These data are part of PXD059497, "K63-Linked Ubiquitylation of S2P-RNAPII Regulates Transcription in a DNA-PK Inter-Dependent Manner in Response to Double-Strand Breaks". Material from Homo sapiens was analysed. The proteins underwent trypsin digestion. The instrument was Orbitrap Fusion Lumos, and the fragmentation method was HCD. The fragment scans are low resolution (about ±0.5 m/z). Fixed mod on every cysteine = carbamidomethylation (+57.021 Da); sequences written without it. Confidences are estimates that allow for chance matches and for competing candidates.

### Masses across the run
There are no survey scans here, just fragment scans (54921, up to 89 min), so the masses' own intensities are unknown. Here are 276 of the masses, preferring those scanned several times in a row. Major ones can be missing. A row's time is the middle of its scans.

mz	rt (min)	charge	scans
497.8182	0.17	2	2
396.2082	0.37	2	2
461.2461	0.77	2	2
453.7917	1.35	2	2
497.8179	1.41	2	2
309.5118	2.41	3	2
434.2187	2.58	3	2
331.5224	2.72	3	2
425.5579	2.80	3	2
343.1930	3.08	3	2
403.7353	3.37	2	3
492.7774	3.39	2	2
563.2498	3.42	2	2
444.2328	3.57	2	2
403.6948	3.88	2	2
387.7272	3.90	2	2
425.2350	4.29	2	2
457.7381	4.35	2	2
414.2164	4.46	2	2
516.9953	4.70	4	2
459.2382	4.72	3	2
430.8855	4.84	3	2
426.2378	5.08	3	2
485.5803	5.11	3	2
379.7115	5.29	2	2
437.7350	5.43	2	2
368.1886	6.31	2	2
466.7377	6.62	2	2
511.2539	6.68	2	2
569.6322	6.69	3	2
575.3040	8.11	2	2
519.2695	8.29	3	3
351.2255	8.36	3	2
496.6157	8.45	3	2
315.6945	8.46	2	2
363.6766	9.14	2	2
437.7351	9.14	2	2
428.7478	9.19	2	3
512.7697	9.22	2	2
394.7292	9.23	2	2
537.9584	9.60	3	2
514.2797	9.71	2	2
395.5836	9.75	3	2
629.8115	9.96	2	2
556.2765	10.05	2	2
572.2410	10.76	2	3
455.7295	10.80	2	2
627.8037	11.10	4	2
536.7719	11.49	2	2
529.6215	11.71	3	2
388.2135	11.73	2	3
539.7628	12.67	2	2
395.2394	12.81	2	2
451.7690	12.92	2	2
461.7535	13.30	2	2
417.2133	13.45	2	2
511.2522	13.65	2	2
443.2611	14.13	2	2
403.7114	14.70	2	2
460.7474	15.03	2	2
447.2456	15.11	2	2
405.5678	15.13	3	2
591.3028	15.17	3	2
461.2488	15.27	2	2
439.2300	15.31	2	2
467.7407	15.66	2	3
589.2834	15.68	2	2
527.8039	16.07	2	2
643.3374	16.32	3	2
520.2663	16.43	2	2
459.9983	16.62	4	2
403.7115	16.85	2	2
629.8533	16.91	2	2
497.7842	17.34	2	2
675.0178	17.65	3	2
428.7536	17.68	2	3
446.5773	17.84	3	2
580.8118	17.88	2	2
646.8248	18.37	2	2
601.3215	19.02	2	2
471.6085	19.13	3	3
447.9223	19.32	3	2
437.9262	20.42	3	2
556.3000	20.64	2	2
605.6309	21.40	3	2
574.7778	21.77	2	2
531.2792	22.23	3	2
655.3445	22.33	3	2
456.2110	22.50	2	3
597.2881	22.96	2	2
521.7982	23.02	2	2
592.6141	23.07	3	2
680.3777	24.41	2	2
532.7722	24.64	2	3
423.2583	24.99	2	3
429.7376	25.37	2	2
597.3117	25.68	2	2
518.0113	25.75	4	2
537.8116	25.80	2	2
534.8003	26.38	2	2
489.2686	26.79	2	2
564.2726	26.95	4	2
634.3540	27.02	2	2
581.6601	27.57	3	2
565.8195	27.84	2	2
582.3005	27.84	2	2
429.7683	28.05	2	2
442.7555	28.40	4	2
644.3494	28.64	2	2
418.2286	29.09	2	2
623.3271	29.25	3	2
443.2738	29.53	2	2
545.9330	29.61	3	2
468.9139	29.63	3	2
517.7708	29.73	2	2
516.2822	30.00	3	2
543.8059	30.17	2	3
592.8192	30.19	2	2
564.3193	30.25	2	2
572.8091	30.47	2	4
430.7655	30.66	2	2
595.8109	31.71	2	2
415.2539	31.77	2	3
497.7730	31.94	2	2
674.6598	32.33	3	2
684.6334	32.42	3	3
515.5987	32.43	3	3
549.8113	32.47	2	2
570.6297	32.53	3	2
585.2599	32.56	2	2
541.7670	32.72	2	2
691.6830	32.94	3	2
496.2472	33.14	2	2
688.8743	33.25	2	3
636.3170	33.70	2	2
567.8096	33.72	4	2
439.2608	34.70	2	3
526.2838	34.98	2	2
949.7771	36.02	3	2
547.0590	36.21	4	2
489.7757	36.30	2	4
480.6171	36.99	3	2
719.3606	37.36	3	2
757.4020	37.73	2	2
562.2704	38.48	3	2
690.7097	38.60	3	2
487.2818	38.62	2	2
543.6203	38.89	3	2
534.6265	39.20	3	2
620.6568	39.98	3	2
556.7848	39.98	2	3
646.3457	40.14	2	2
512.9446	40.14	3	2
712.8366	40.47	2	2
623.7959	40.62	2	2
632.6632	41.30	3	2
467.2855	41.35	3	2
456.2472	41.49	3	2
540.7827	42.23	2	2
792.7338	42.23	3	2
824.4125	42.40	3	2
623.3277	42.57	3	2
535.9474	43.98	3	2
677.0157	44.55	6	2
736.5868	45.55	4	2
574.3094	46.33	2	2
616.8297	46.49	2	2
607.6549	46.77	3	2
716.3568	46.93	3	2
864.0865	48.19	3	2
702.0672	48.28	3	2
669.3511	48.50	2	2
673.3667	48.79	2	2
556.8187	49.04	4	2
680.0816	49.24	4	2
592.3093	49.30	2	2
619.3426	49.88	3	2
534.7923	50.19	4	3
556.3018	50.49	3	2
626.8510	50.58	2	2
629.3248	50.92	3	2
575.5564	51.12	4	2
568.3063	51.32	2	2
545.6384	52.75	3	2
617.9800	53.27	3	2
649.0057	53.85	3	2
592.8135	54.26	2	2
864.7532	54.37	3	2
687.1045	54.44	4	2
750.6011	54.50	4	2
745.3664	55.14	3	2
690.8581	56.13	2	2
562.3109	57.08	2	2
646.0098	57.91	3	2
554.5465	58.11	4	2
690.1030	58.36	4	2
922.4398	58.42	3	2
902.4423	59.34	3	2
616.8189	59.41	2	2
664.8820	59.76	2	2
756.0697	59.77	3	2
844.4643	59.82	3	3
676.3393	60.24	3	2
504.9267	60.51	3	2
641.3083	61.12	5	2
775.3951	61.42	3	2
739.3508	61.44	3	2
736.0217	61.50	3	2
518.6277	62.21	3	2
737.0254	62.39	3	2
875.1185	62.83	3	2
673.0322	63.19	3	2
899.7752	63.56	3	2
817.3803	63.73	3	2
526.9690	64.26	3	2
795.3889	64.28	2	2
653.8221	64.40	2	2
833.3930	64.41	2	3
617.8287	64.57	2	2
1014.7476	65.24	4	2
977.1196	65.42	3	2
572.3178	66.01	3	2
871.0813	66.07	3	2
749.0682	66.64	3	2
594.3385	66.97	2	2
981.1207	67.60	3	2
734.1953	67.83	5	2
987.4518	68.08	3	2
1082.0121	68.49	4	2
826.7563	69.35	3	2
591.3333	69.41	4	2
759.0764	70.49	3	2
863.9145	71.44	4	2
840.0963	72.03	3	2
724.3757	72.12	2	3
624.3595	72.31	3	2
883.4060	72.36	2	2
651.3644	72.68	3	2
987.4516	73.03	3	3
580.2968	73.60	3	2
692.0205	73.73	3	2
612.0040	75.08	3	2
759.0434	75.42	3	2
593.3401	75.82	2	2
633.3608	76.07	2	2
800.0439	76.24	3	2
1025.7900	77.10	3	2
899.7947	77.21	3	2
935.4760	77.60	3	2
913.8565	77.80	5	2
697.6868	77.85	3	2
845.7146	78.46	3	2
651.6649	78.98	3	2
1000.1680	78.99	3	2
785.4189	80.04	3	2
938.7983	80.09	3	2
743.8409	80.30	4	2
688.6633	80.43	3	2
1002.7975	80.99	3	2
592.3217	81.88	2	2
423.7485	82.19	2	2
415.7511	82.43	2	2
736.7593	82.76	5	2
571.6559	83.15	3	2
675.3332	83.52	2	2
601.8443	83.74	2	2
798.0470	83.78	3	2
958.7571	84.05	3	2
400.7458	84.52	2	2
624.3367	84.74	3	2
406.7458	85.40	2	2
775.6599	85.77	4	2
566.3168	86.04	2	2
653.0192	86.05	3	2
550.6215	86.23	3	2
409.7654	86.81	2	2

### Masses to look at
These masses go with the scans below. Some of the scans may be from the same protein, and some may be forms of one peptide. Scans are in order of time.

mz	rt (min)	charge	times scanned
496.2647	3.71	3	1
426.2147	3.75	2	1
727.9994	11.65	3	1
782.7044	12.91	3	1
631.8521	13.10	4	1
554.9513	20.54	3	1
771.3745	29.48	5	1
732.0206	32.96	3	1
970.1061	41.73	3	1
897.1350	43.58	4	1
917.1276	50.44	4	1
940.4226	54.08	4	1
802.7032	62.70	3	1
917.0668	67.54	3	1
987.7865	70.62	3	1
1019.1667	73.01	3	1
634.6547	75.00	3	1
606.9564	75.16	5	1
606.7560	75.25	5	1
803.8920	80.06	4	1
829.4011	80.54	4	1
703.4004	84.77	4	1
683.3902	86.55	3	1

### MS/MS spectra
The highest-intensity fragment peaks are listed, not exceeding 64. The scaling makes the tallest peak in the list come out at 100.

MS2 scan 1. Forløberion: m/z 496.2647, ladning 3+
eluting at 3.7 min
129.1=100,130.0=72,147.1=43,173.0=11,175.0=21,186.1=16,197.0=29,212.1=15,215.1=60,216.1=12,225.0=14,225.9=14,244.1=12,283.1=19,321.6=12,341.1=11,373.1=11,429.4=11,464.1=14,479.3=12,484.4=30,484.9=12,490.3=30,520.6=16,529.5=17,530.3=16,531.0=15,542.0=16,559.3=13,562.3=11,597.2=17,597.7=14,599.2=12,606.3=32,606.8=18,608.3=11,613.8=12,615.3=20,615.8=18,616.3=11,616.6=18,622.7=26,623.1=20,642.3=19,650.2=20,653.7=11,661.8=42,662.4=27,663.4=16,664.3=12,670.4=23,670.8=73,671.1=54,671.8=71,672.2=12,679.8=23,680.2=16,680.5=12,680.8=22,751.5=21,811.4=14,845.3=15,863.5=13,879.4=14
Explained peaks:
  129.1 y1-H2O
  147.1 y1
  215.1 a2 or y6^3
  225.0 b2-H2O
  429.4 y4
  479.3 y9^2
  606.8 b11^2
  623.1 y11^2
  642.3 y6
  661.8 b12-H2O^2
  670.8 b12^2
  845.3 b7
Interpretation: ELMRGEEGRPGKK (confident, 99%)
From: Chromodomain-helicase-DNA-binding protein 4 (CHD4, Q14839)

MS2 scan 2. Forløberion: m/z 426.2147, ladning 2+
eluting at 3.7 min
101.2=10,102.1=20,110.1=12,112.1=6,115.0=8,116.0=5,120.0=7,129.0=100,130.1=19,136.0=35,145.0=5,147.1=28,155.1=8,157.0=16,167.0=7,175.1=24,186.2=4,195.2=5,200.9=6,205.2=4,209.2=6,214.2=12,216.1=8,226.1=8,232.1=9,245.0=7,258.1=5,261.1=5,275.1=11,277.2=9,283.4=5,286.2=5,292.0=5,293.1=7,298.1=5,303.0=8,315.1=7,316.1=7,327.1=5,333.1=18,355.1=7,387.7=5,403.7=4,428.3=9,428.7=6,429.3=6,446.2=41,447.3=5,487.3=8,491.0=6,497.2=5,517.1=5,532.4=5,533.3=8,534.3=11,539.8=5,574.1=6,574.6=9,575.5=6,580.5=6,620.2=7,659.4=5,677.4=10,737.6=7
Explained peaks:
  147.1 a2
  175.1 b2 or y1
  214.2 b3-H2O
  232.1 b3
  333.1 y3
  428.3 y4-H2O
  446.2 y4
  447.3 y4 iso1
  533.3 y5
  677.4 y7
Interpretation: SSGSSLASR (confident, 99%)
From: PHD finger protein 20-like protein 1 (PHF20L1, A8MW92)

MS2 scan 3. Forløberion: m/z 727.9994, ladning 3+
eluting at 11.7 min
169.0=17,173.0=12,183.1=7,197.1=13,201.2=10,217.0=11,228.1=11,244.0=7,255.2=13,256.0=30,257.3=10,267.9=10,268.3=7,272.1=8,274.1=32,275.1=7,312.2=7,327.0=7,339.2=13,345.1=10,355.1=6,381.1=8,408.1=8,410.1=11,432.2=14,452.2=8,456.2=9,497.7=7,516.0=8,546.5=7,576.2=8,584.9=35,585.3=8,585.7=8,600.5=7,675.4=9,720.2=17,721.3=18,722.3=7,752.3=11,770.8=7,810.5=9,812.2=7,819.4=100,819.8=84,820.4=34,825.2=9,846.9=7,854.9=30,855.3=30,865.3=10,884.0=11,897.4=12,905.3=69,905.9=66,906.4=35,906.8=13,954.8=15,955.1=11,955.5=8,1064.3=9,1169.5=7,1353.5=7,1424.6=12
Explained peaks:
  217.0 y3^2
  255.2 y2-NH3
  256.0 b3-H2O
  272.1 y2
  274.1 b3
  345.1 a4
  355.1 b4-H2O
  432.2 y3
  456.2 b5-H2O
  497.7 y7^2
  584.9 y9^2
  675.4 y5
  721.3 y12^2
  770.8 y13^2
  810.5 y14-H2O^2
  812.2 b9
  819.4 y14^2
  854.9 y15^2
  905.3 y16^2
  954.8 y17^2
  1064.3 y8-NH3
  1353.5 y11-NH3
  1424.6 y12-NH3
Interpretation: GSEVTAPVASDSSYRNECPR (confident, 99%)
From: PHD finger protein 20-like protein 1 (PHF20L1, A8MW92)

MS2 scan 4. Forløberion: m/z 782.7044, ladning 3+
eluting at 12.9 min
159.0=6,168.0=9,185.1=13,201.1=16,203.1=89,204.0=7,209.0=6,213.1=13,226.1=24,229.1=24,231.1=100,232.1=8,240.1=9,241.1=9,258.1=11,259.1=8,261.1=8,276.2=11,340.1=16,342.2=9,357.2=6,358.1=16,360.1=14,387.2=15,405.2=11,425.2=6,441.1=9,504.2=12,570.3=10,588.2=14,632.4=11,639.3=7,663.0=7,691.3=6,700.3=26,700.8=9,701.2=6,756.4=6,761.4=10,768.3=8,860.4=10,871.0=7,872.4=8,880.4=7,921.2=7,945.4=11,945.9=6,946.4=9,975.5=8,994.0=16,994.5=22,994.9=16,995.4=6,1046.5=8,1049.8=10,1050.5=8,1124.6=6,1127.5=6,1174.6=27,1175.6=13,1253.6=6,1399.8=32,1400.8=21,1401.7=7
Explained peaks:
  203.1 a2
  213.1 b2-H2O
  229.1 b4^2
  231.1 b2
  258.1 y2-H2O
  276.2 y2
  342.2 b3-H2O
  360.1 b3
  387.2 y3-H2O
  405.2 y3
  504.2 y4
  570.3 b5-H2O
  588.2 b5
  632.4 y5
  663.0 y18^3
  761.4 y6
  860.4 y7
  871.0 y16-H2O^2
  945.4 y17^2
  975.5 y8
  994.5 y18^2
  1046.5 y9
  1174.6 y11
  1175.6 y11 iso1
  1399.8 y13
  1400.8 y13 iso1
Interpretation: TEEPMETEPKGAADVEKVEEK (confident, 99%)
From: Chromodomain-helicase-DNA-binding protein 4 (CHD4, Q14839)

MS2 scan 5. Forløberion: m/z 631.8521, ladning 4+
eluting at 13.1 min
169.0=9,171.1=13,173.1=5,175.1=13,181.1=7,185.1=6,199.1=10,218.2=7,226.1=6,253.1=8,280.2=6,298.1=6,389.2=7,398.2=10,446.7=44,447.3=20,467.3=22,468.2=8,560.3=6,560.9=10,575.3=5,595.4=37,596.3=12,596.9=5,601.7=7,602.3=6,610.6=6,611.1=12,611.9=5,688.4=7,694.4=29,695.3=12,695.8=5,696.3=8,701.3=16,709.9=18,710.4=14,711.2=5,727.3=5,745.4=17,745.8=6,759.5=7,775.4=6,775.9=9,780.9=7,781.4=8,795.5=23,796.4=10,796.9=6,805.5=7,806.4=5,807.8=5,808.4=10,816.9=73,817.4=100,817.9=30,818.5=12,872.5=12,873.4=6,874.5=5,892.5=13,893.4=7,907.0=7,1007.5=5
Explained peaks:
  175.1 y1
  253.1 b2-NH3
  398.2 b3 or y6^2
  446.7 y7^2
  467.3 y3
  468.2 y3 iso1
  595.4 y4
  596.3 y4 iso1
  611.1 b10^2 or b16^3
  694.4 y5
  695.3 y5 iso1
  709.9 b12^2 or y18^3
  795.5 y6
  796.4 y6 iso1
  817.4 b14^2
  892.5 y7
  907.0 b16-H2O^2
Interpretation: LRKLERPPETPTVDPTVKYER (confident, 99%)
From: Chromodomain-helicase-DNA-binding protein 4 (CHD4, Q14839)

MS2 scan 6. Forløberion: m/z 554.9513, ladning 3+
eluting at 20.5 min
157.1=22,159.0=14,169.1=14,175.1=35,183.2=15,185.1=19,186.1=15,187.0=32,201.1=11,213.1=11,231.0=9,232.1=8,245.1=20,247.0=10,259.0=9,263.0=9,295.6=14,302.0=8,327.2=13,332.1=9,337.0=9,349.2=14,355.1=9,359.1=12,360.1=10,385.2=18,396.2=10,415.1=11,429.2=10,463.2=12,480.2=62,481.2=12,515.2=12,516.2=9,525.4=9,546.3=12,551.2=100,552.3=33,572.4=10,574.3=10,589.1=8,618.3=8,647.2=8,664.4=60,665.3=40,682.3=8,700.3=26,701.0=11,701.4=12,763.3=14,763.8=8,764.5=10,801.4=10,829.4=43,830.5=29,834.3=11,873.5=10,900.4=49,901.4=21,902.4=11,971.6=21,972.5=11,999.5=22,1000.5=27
Explained peaks:
  157.1 y1-H2O
  175.1 y1
  245.1 y2-NH3
  332.1 y3-NH3
  349.2 y3
  480.2 y4
  481.2 y4 iso1
  515.2 b4
  546.3 y10^2
  551.2 y5
  552.3 y5 iso1
  664.4 y6
  682.3 b6-H2O
  700.3 b6
  829.4 b7
  830.5 b7 iso1
  900.4 b8
  901.4 b8 iso1
  999.5 b9
Interpretation: VRMQGQEAVLAMSSR (confident, 99%)
From: Splicing factor 3B subunit 3 (SF3B3, Q15393)

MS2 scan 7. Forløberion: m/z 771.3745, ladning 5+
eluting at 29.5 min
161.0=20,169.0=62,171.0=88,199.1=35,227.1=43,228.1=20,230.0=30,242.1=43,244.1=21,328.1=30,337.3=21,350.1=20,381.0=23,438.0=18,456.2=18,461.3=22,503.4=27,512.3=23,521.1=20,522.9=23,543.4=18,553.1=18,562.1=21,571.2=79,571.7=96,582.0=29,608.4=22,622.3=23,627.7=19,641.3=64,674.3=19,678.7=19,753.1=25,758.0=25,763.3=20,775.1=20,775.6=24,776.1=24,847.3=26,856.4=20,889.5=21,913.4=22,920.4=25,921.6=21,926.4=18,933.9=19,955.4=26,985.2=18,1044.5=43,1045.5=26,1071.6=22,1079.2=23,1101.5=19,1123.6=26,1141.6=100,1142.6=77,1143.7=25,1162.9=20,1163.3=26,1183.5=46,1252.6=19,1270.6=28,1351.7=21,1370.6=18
Explained peaks:
  161.0 a2
  171.0 b2-H2O
  242.1 b3-H2O
  503.4 y4
  522.9 y9^2
  571.7 y10^2
  985.2 y27^3
  1044.5 y9
  1045.5 y9 iso1
  1123.6 y10-H2O
  1141.6 y10
  1142.6 y10 iso1
  1162.9 y21^2
  1183.5 b23-H2O^2
  1252.6 y11-H2O
  1270.6 y11
  1351.7 y12-H2O
Interpretation: STAPETAIECTQAPAPASEDEKVVVEPPEGEEKVEK isolated at M+1 (fairly confident, 90%)
From: Chromodomain-helicase-DNA-binding protein 4 (CHD4, Q14839)

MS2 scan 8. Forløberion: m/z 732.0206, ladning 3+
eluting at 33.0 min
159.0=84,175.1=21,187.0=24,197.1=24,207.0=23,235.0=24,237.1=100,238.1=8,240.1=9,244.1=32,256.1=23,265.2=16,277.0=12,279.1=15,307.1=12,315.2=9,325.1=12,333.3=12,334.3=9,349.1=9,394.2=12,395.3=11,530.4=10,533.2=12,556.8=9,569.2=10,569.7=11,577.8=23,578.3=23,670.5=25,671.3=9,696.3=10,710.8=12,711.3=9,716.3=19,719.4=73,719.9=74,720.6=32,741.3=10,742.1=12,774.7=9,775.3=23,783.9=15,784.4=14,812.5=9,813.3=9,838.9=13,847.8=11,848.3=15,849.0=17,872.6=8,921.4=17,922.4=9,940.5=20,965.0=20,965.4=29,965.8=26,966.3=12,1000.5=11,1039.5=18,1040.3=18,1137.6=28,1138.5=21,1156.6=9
Explained peaks:
  159.0 W immonium
  175.1 y1
  237.1 a2
  265.2 b2
  530.4 y5-H2O
  578.3 y11^2
  716.3 y7
  719.9 y13^2
  848.3 y15^2
  872.6 y8
  921.4 y16^2
  965.4 y17^2
  1039.5 b8
Interpretation: TYSFEQPWPNARPATQSGR isolated at M+1 (confident, 98%)
From: Partitioning defective 3 homolog (PARD3, Q8TEW0)

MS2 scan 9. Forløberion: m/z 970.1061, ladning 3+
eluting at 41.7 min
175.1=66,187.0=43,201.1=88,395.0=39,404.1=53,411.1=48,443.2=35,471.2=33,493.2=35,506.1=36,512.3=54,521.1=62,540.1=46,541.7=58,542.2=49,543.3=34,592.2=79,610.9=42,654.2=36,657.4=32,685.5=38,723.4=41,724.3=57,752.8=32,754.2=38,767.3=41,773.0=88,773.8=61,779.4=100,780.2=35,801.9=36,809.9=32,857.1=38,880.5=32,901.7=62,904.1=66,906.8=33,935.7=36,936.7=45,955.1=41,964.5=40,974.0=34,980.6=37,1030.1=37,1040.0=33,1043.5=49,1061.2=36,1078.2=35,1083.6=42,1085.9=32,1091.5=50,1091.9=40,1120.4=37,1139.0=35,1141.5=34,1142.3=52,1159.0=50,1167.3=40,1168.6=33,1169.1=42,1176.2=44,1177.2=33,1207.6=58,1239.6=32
Explained peaks:
  175.1 y1
  201.1 b2
  592.2 b5
  767.3 b13^2
  801.9 y13^2
  1142.3 b19^2
  1159.0 y19^2
Interpretation: AEFEDQDDEARVQYEGFRPGMYVR isolated at M+1 (doubtful, 35%); something unlisted (leaning, 65%)
From: Ribosome biogenesis protein BMS1 homolog (BMS1, Q14692), if the peptide is right

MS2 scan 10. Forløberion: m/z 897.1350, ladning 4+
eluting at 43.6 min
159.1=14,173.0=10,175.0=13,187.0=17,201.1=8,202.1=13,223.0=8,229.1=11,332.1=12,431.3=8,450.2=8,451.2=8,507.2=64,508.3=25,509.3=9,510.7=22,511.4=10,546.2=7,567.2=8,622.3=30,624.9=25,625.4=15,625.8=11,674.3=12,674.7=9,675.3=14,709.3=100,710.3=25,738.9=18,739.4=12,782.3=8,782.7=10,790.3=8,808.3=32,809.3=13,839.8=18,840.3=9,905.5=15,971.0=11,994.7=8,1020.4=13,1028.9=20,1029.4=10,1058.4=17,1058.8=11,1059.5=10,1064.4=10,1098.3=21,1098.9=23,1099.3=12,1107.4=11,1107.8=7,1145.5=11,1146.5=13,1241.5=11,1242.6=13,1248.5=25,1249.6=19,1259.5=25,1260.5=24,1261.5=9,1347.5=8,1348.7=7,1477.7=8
Explained peaks:
  175.0 y1
  431.3 a4
  450.2 y4
  507.2 y5
  508.3 y5 iso1
  510.7 b9^2
  546.2 b5
  567.2 b10^2
  622.3 y6
  624.9 b11^2
  674.3 b12^2
  675.3 b6
  709.3 y7
  710.3 y7 iso1
  738.9 b13^2 or b20^3
  782.3 b14^2
  808.3 y8
  809.3 y8 iso1
  839.8 b15^2
  905.5 b8
  971.0 b17^2
  1020.4 b9
  1058.4 y10
  1064.4 b19^2
  1098.9 b20-NH3^2 or b20-H2O^2
  1107.4 b20^2
  1145.5 y11
  1241.5 y12-H2O
  1248.5 b11
  1249.6 b11 iso1
  1259.5 y12
  1260.5 y12 iso1
  1347.5 b12
  1348.7 b12 iso1
Interpretation: KRSSSEDDDLDVESDFDDASINSYSVSDGSTSR (confident, 99%)
From: Chromodomain-helicase-DNA-binding protein 4 (CHD4, Q14839)

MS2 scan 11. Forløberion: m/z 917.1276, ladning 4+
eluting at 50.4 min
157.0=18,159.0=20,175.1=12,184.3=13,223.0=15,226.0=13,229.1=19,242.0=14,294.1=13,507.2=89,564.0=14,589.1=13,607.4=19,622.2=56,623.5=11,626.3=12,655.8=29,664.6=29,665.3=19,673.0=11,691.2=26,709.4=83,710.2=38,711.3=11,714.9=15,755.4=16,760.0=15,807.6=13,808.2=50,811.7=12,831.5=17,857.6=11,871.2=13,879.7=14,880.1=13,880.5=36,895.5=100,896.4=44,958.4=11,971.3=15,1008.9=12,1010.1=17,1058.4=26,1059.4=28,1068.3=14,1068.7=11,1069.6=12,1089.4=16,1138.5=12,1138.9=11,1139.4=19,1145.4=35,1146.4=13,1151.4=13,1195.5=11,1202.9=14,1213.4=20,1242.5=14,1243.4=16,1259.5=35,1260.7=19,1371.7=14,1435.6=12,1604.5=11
Explained peaks:
  157.0 y1-H2O
  175.1 y1
  507.2 y5
  607.4 b10^2
  622.2 y6
  626.3 b5
  691.2 y7-H2O
  709.4 y7
  710.2 y7 iso1
  808.2 y8
  895.5 y9
  896.4 y9 iso1
  1058.4 y10
  1059.4 b18-H2O^2
  1068.3 b18^2
  1138.5 b20-H2O^2
  1145.4 y11
  1146.4 y11 iso1
  1213.4 b10
  1242.5 y12-NH3
  1259.5 y12
  1260.7 y12 iso1
Interpretation: KRSS(+79.97)SEDDDLDVESDFDDASINSYSVSDGSTSR (doubtful, 35%); KRSSS(+79.97)EDDDLDVESDFDDASINSYSVSDGSTSR (doubtful, 30%); KRS(+79.97)SSEDDDLDVESDFDDASINSYSVSDGSTSR (doubtful, 25%)
From: Chromodomain-helicase-DNA-binding protein 4 (CHD4, Q14839)

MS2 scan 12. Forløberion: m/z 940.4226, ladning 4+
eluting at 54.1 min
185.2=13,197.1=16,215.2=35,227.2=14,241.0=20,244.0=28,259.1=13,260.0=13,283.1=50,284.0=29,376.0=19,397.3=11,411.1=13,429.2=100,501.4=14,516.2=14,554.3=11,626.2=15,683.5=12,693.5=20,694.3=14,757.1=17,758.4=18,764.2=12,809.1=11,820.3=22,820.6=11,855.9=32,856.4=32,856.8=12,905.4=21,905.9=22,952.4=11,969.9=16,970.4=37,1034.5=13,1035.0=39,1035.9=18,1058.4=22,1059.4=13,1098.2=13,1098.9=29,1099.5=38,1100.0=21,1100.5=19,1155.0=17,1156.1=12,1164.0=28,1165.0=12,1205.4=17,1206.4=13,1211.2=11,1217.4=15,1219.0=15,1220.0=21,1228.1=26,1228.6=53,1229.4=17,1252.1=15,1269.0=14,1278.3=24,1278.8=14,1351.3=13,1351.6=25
Explained peaks: no assignments
Interpretation: none found

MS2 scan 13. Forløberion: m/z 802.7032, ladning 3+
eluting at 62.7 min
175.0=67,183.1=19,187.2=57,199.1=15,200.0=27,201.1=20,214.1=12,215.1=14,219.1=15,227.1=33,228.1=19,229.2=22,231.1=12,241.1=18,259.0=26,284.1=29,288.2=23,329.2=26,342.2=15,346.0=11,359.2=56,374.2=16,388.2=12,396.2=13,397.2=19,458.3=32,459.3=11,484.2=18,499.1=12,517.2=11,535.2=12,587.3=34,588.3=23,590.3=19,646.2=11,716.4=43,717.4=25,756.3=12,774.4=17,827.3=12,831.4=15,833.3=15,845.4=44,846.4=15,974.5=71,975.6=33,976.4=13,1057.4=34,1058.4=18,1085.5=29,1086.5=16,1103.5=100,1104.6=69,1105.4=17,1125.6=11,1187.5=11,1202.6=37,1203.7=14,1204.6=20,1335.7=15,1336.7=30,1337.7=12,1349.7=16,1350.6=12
Explained peaks:
  175.0 y1
  214.1 a2
  288.2 y2
  342.2 y3-NH3
  359.2 y3
  396.2 b4-H2O
  397.2 b4-NH3
  458.3 y4
  459.3 y4 iso1
  484.2 b5-NH3
  587.3 y5
  716.4 y6
  717.4 y6 iso1
  756.3 b8-H2O
  774.4 b8
  831.4 b9
  845.4 y7
  846.4 y7 iso1
  974.5 y8
  975.6 y8 iso1
  1057.4 b11
  1058.4 b11 iso1
  1085.5 y9-H2O
  1103.5 y9
  1104.6 y9 iso1
  1187.5 b12-NH3
  1202.6 y10
  1203.7 y10 iso1
  1204.6 b12
  1349.7 y11
  1350.6 y11 iso1
Interpretation: QLGDSSGEGPEFVEEEEEVALR (confident, 99%)
From: Chromodomain-helicase-DNA-binding protein 4 (CHD4, Q14839)

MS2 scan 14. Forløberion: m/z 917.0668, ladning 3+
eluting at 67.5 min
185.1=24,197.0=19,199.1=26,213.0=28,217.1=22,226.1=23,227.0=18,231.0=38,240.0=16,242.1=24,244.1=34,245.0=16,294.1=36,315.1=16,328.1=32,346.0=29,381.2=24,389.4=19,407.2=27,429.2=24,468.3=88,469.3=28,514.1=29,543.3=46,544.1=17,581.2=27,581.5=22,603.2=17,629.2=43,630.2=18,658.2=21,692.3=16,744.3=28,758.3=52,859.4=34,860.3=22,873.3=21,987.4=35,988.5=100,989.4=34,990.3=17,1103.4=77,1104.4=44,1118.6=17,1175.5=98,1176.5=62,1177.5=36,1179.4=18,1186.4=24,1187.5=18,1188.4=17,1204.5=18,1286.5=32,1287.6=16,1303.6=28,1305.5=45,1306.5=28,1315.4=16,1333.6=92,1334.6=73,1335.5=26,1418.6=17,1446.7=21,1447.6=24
Explained peaks:
  244.1 a2
  294.1 y2
  315.1 b5^2
  381.2 y3
  468.3 y4
  469.3 y4 iso1
  514.1 b4
  629.2 b5
  630.2 b5 iso1
  658.2 b11-H2O^2
  744.3 y6
  758.3 b6
  859.4 b7
  860.3 b7 iso1
  987.4 y8
  988.5 b8
  989.4 b8 iso1
  1103.4 b9
  1104.4 b9 iso1
  1118.6 y9 or y19^2
  1175.5 y10
  1176.5 y10 iso1
  1186.4 b10-H2O
  1187.5 b10-H2O iso1
  1204.5 b10
  1303.6 y11
  1333.6 b11
  1334.6 b11 iso1
  1446.7 b12
  1447.6 b12 iso1
Interpretation: DRNQDETEDTELQGMNEYLSSFK (confident, 99%)
From: Chromodomain-helicase-DNA-binding protein 4 (CHD4, Q14839)

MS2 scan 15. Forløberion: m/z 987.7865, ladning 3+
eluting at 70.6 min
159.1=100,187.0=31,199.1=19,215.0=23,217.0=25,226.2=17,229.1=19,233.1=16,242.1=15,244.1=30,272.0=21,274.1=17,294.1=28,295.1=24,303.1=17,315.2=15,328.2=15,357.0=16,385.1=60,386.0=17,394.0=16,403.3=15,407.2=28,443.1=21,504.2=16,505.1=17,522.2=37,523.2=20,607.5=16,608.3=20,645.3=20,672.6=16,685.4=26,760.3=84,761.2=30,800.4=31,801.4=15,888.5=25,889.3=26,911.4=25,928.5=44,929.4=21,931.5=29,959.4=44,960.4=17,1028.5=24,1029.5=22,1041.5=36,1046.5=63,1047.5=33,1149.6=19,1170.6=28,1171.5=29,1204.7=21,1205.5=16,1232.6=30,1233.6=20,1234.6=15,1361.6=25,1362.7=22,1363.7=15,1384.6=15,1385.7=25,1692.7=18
Explained peaks:
  159.1 W immonium
  242.1 b4^2
  244.1 a2
  272.0 b2
  294.1 y2
  385.1 b3
  386.0 b3 iso1
  407.2 y3
  522.2 y4
  645.3 b5
  685.4 y5
  760.3 b6
  761.2 b6 iso1
  800.4 y6
  801.4 y6 iso1
  888.5 b7
  911.4 y7-NH3
  928.5 y7
  929.4 y7 iso1
  931.5 a8
  959.4 b8
  960.4 b8 iso1
  1028.5 b9-H2O or y17-H2O^2
  1041.5 y8
  1046.5 b9
  1047.5 b9 iso1
  1170.6 y9
  1232.6 b10
  1233.6 b10 iso1
  1361.6 b11
  1362.7 b11 iso1
  1384.6 y11
  1692.7 b14
Interpretation: RDLPYDQASWESEDVEIQDYDLFK (confident, 99%)
From: Chromodomain-helicase-DNA-binding protein 4 (CHD4, Q14839)

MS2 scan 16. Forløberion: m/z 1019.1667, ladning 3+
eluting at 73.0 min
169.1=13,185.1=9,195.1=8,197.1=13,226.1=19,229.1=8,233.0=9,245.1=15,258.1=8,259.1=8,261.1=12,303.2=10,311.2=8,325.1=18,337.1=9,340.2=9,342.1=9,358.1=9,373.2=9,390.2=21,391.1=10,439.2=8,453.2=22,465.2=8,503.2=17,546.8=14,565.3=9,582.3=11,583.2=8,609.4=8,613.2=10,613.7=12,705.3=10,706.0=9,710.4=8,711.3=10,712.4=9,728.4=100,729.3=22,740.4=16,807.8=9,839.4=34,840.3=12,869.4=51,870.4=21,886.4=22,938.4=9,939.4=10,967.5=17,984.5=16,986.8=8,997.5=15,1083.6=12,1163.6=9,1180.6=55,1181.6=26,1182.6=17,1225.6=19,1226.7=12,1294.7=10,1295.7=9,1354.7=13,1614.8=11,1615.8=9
Explained peaks:
  197.1 a2
  258.1 y2-H2O
  259.1 y2-NH3
  373.2 y3-NH3
  390.2 y3
  503.2 y4
  609.4 b5
  710.4 y6-H2O
  728.4 y6
  729.3 y6 iso1
  740.4 b6
  807.8 b13^2
  839.4 y7-NH3
  840.3 y7-NH3 iso1
  869.4 b7
  870.4 b7 iso1
  938.4 b15^2
  967.5 y8-NH3
  984.5 y8
  997.5 b8
  1083.6 y9
  1163.6 y10-NH3
  1180.6 y10
  1181.6 y10 iso1
  1225.6 b10
  1226.7 b10 iso1
  1294.7 y11
  1295.7 y11 iso1
  1354.7 b11
  1614.8 b13
  1615.8 b13 iso1
Interpretation: (-17.03)-QIIRDMEKLDEMEFNPVQQPQLNEK (confident, 99%)
From: WW domain-binding protein 11 (WBP11, Q9Y2W2)

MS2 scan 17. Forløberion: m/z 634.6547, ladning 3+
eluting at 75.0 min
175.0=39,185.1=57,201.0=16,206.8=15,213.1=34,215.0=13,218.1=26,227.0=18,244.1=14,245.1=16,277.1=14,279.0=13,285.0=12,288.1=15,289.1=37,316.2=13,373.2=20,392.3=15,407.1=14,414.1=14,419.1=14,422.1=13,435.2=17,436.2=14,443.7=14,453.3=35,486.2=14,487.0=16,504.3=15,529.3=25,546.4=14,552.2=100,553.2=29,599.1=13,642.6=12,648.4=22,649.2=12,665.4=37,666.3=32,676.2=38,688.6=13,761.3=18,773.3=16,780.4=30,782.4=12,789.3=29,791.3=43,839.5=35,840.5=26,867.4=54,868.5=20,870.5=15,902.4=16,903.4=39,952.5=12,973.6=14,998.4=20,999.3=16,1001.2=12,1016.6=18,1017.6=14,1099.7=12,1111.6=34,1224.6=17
Explained peaks:
  175.0 y1
  288.1 b3-H2O or y2-H2O
  435.2 b4 or y3-H2O
  443.7 b8-H2O^2
  453.3 y3
  552.2 y4
  553.2 y4 iso1
  648.4 y5-NH3
  649.2 y5-NH3 iso1
  665.4 y5
  676.2 b12^2
  773.3 b7-H2O
  780.4 y6
  791.3 b7
  867.4 y7
  868.5 y7 iso1
  998.4 y8
  1111.6 y9
  1224.6 y10
Interpretation: ASFEDKLLMSDIVFMR (confident, 99%)
From: Ribosome biogenesis protein BMS1 homolog (BMS1, Q14692)

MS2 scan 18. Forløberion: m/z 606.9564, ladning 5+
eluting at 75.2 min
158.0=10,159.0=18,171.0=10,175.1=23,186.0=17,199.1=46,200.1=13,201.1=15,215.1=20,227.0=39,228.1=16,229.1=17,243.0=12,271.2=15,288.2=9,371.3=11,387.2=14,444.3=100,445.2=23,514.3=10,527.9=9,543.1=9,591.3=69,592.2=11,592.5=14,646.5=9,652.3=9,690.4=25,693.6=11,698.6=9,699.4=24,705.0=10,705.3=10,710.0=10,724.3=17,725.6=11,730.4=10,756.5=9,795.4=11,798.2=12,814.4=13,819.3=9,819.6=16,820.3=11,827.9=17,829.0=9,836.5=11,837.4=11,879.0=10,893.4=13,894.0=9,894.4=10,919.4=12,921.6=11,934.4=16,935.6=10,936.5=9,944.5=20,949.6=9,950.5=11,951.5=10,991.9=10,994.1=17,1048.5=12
Explained peaks:
  175.1 y1
  199.1 a2
  227.0 b2
  271.2 y2-NH3
  288.2 y2
  387.2 y3
  444.3 y4
  445.2 y4 iso1
  591.3 y5
  592.2 y5 iso1
  690.4 y6
  724.3 b13^2
  949.6 b17^2
  950.5 b8
Interpretation: ILELLRPDPNTGKVHTLLTVEVFGVIR isolated at M+1 (confident, 99%)
From: Splicing factor 3B subunit 3 (SF3B3, Q15393)

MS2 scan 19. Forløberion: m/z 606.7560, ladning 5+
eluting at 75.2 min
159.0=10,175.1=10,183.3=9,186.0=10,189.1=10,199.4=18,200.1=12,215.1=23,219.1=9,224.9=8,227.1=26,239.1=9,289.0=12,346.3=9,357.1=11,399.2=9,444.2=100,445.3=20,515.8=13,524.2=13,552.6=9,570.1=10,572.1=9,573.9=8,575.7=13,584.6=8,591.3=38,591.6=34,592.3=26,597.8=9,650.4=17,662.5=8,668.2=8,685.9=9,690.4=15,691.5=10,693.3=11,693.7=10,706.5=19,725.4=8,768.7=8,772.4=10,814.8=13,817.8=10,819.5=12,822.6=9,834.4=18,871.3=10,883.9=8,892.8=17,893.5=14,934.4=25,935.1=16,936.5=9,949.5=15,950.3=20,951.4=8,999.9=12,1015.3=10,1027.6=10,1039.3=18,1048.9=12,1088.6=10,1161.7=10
Explained peaks:
  175.1 y1
  227.1 b2
  444.2 y4
  445.3 y4 iso1
  591.3 y5
  690.4 y6
  819.5 y7
  883.9 b16-H2O^2
  893.5 b16^2
  935.1 y17^2
  949.5 b17^2
  1161.7 b10 or b21-H2O^2
Interpretation: ILELLRPDPNTGKVHTLLTVEVFGVIR (fairly confident, 90%)
From: Splicing factor 3B subunit 3 (SF3B3, Q15393)

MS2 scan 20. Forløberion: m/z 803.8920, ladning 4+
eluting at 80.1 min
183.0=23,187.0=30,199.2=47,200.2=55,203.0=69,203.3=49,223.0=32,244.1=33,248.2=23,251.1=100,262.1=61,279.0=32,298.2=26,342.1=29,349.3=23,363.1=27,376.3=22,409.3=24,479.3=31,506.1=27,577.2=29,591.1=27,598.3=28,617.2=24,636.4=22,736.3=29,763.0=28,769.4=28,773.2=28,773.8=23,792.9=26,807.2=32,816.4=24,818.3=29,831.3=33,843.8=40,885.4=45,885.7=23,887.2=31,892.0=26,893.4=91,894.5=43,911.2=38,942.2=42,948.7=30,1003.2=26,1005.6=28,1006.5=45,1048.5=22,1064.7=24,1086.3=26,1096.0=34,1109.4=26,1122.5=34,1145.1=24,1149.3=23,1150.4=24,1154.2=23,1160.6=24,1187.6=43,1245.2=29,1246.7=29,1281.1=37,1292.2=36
Explained peaks:
  248.2 y2
  251.1 a2
  279.0 b2
  773.2 y20^3 or y13^2
  885.4 y15^2
  892.0 y24^3
  942.2 y16^2
  1006.5 y17^2
  1160.6 b20-H2O^2
  1187.6 y21^2
  1245.2 y22^2
  1246.7 y11
  1281.1 y23^2
Interpretation: FMFNIADGGFTELHSLWQNEERAATVTK (fairly confident, 90%)
From: Chromodomain-helicase-DNA-binding protein 4 (CHD4, Q14839)

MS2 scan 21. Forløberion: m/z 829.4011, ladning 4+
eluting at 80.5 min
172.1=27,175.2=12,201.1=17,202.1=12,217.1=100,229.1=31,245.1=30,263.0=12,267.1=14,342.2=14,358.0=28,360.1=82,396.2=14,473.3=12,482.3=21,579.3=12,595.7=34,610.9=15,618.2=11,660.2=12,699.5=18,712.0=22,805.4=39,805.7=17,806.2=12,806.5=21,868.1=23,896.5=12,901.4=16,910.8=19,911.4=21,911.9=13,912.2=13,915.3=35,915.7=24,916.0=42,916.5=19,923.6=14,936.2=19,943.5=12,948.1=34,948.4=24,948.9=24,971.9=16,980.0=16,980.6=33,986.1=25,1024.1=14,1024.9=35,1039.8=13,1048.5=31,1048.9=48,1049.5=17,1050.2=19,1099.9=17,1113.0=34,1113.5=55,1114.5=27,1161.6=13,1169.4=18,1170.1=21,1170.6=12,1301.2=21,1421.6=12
Explained peaks:
  175.2 y1
  217.1 a2
  245.1 b2
  342.2 b3-H2O
  360.1 b3
  473.3 b4
  595.7 y11^2
  699.5 y18^3
  805.4 y8
  805.7 y14^2
  915.3 y16^2
  948.1 y24^3
  980.0 y17^2
  986.1 y25^3
  1048.9 y18^2
  1113.5 y19^2
  1169.4 y20^2
  1421.6 y24^2
Interpretation: MLDLLEDFLEHEGYKYERIDGGITGNMR (fairly confident, 90%)
From: Chromodomain-helicase-DNA-binding protein 4 (CHD4, Q14839)

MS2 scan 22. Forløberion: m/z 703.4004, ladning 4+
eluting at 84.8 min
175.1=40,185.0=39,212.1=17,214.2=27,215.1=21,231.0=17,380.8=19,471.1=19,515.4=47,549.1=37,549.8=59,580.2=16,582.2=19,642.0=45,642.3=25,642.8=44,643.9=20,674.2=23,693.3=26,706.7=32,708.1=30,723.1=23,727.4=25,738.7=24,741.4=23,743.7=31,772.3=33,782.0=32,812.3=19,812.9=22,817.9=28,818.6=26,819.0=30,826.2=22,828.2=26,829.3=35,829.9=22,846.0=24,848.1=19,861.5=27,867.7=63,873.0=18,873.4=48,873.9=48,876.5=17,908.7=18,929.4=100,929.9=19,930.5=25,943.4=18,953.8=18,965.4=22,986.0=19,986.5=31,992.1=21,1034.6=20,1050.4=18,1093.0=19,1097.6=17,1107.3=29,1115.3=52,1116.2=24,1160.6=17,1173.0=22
Explained peaks:
  175.1 y1
  185.0 a2
  642.3 y12^2
  706.7 y13^2
  741.4 y7
  772.3 y14^2
  829.3 y15^2
  873.4 y16^2
  929.4 y17^2
  986.5 y18^2
  1097.6 y10
  1115.3 y20^2
Interpretation: VLKQLEELLSDMKADVTRLPATIAR (confident, 99%)
From: Chromodomain-helicase-DNA-binding protein 4 (CHD4, Q14839)

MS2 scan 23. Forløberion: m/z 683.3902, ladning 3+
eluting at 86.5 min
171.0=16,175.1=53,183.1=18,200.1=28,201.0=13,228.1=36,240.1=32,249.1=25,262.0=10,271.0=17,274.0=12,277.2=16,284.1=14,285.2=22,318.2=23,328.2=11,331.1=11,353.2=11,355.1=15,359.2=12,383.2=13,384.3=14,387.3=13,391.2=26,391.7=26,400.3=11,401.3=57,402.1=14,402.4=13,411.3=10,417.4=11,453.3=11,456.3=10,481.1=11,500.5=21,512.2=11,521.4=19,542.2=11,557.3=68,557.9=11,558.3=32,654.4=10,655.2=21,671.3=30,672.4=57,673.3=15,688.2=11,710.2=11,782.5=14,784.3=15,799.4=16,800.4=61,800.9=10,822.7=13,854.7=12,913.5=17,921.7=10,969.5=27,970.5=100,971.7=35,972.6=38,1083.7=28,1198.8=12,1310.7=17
Explained peaks:
  175.1 y1
  240.1 b3-H2O
  384.3 y3-NH3
  401.3 y3
  500.5 y4
  542.2 y10^2
  557.3 y5
  654.4 y6-H2O
  672.4 y6
  673.3 y6 iso1
  782.5 y7-H2O
  800.4 y7
  913.5 y8
  970.5 y9
  971.7 y9 iso1
  1083.7 y10
  1310.7 y12
Interpretation: GSIGFLYLNIGLQN(+0.98)GVLLR (fairly confident, 95%)
From: Splicing factor 3B subunit 3 (SF3B3, Q15393)

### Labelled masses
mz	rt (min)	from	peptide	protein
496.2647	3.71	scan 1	ELMRGEEGRPGKK	CHD4
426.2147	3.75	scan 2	SSGSSLASR	PHF20L1
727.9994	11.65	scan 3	GSEVTAPVASDSSYRNECPR	PHF20L1
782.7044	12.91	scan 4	TEEPMETEPKGAADVEKVEEK	CHD4
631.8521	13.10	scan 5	LRKLERPPETPTVDPTVKYER	CHD4
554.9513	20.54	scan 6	VRMQGQEAVLAMSSR	SF3B3
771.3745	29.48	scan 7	STAPETAIECTQAPAPASEDEKVVVEPPEGEEKVEK isolated at M+1	CHD4
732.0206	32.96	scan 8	TYSFEQPWPNARPATQSGR isolated at M+1	PARD3
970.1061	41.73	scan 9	AEFEDQDDEARVQYEGFRPGMYVR isolated at M+1 (only a guess)	BMS1, if the peptide is right
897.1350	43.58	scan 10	KRSSSEDDDLDVESDFDDASINSYSVSDGSTSR	CHD4
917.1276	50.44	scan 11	KRSS(+79.97)SEDDDLDVESDFDDASINSYSVSDGSTSR (site uncertain)	CHD4
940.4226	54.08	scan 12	not assigned	-
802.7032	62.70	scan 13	QLGDSSGEGPEFVEEEEEVALR	CHD4
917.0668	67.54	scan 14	DRNQDETEDTELQGMNEYLSSFK	CHD4
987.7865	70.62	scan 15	RDLPYDQASWESEDVEIQDYDLFK	CHD4
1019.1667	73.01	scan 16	(-17.03)-QIIRDMEKLDEMEFNPVQQPQLNEK	WBP11
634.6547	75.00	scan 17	ASFEDKLLMSDIVFMR	BMS1
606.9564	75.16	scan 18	ILELLRPDPNTGKVHTLLTVEVFGVIR isolated at M+1	SF3B3
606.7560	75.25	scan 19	ILELLRPDPNTGKVHTLLTVEVFGVIR	SF3B3
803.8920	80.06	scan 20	FMFNIADGGFTELHSLWQNEERAATVTK	CHD4
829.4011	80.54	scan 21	MLDLLEDFLEHEGYKYERIDGGITGNMR	CHD4
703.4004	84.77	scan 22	VLKQLEELLSDMKADVTRLPATIAR	CHD4
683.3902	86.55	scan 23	GSIGFLYLNIGLQN(+0.98)GVLLR	SF3B3

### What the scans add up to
- Scans 1, 4, 5, 7, 10, 11, 13, 14, 15, 20, 21 and 22: 11 peptides of Chromodomain-helicase-DNA-binding protein 4 (CHD4, Q14839). These scans cover residues 81-102, 306-338, 645-668, 676-688, 694-714, 1078-1105, 1259-1281, 1585-1620, 1627-1647, 1696-1723 and 1853-1877 of its 1912 residues.
- Scans 2 and 3: 2 peptides of PHD finger protein 20-like protein 1 (PHF20L1, A8MW92). These scans cover residues 480-499 and 604-612 of its 1017 residues.
- Scans 6, 18, 19 and 23: 3 peptides of Splicing factor 3B subunit 3 (SF3B3, Q15393). These scans cover residues 37-63, 658-676 and 704-718 of its 1217 residues.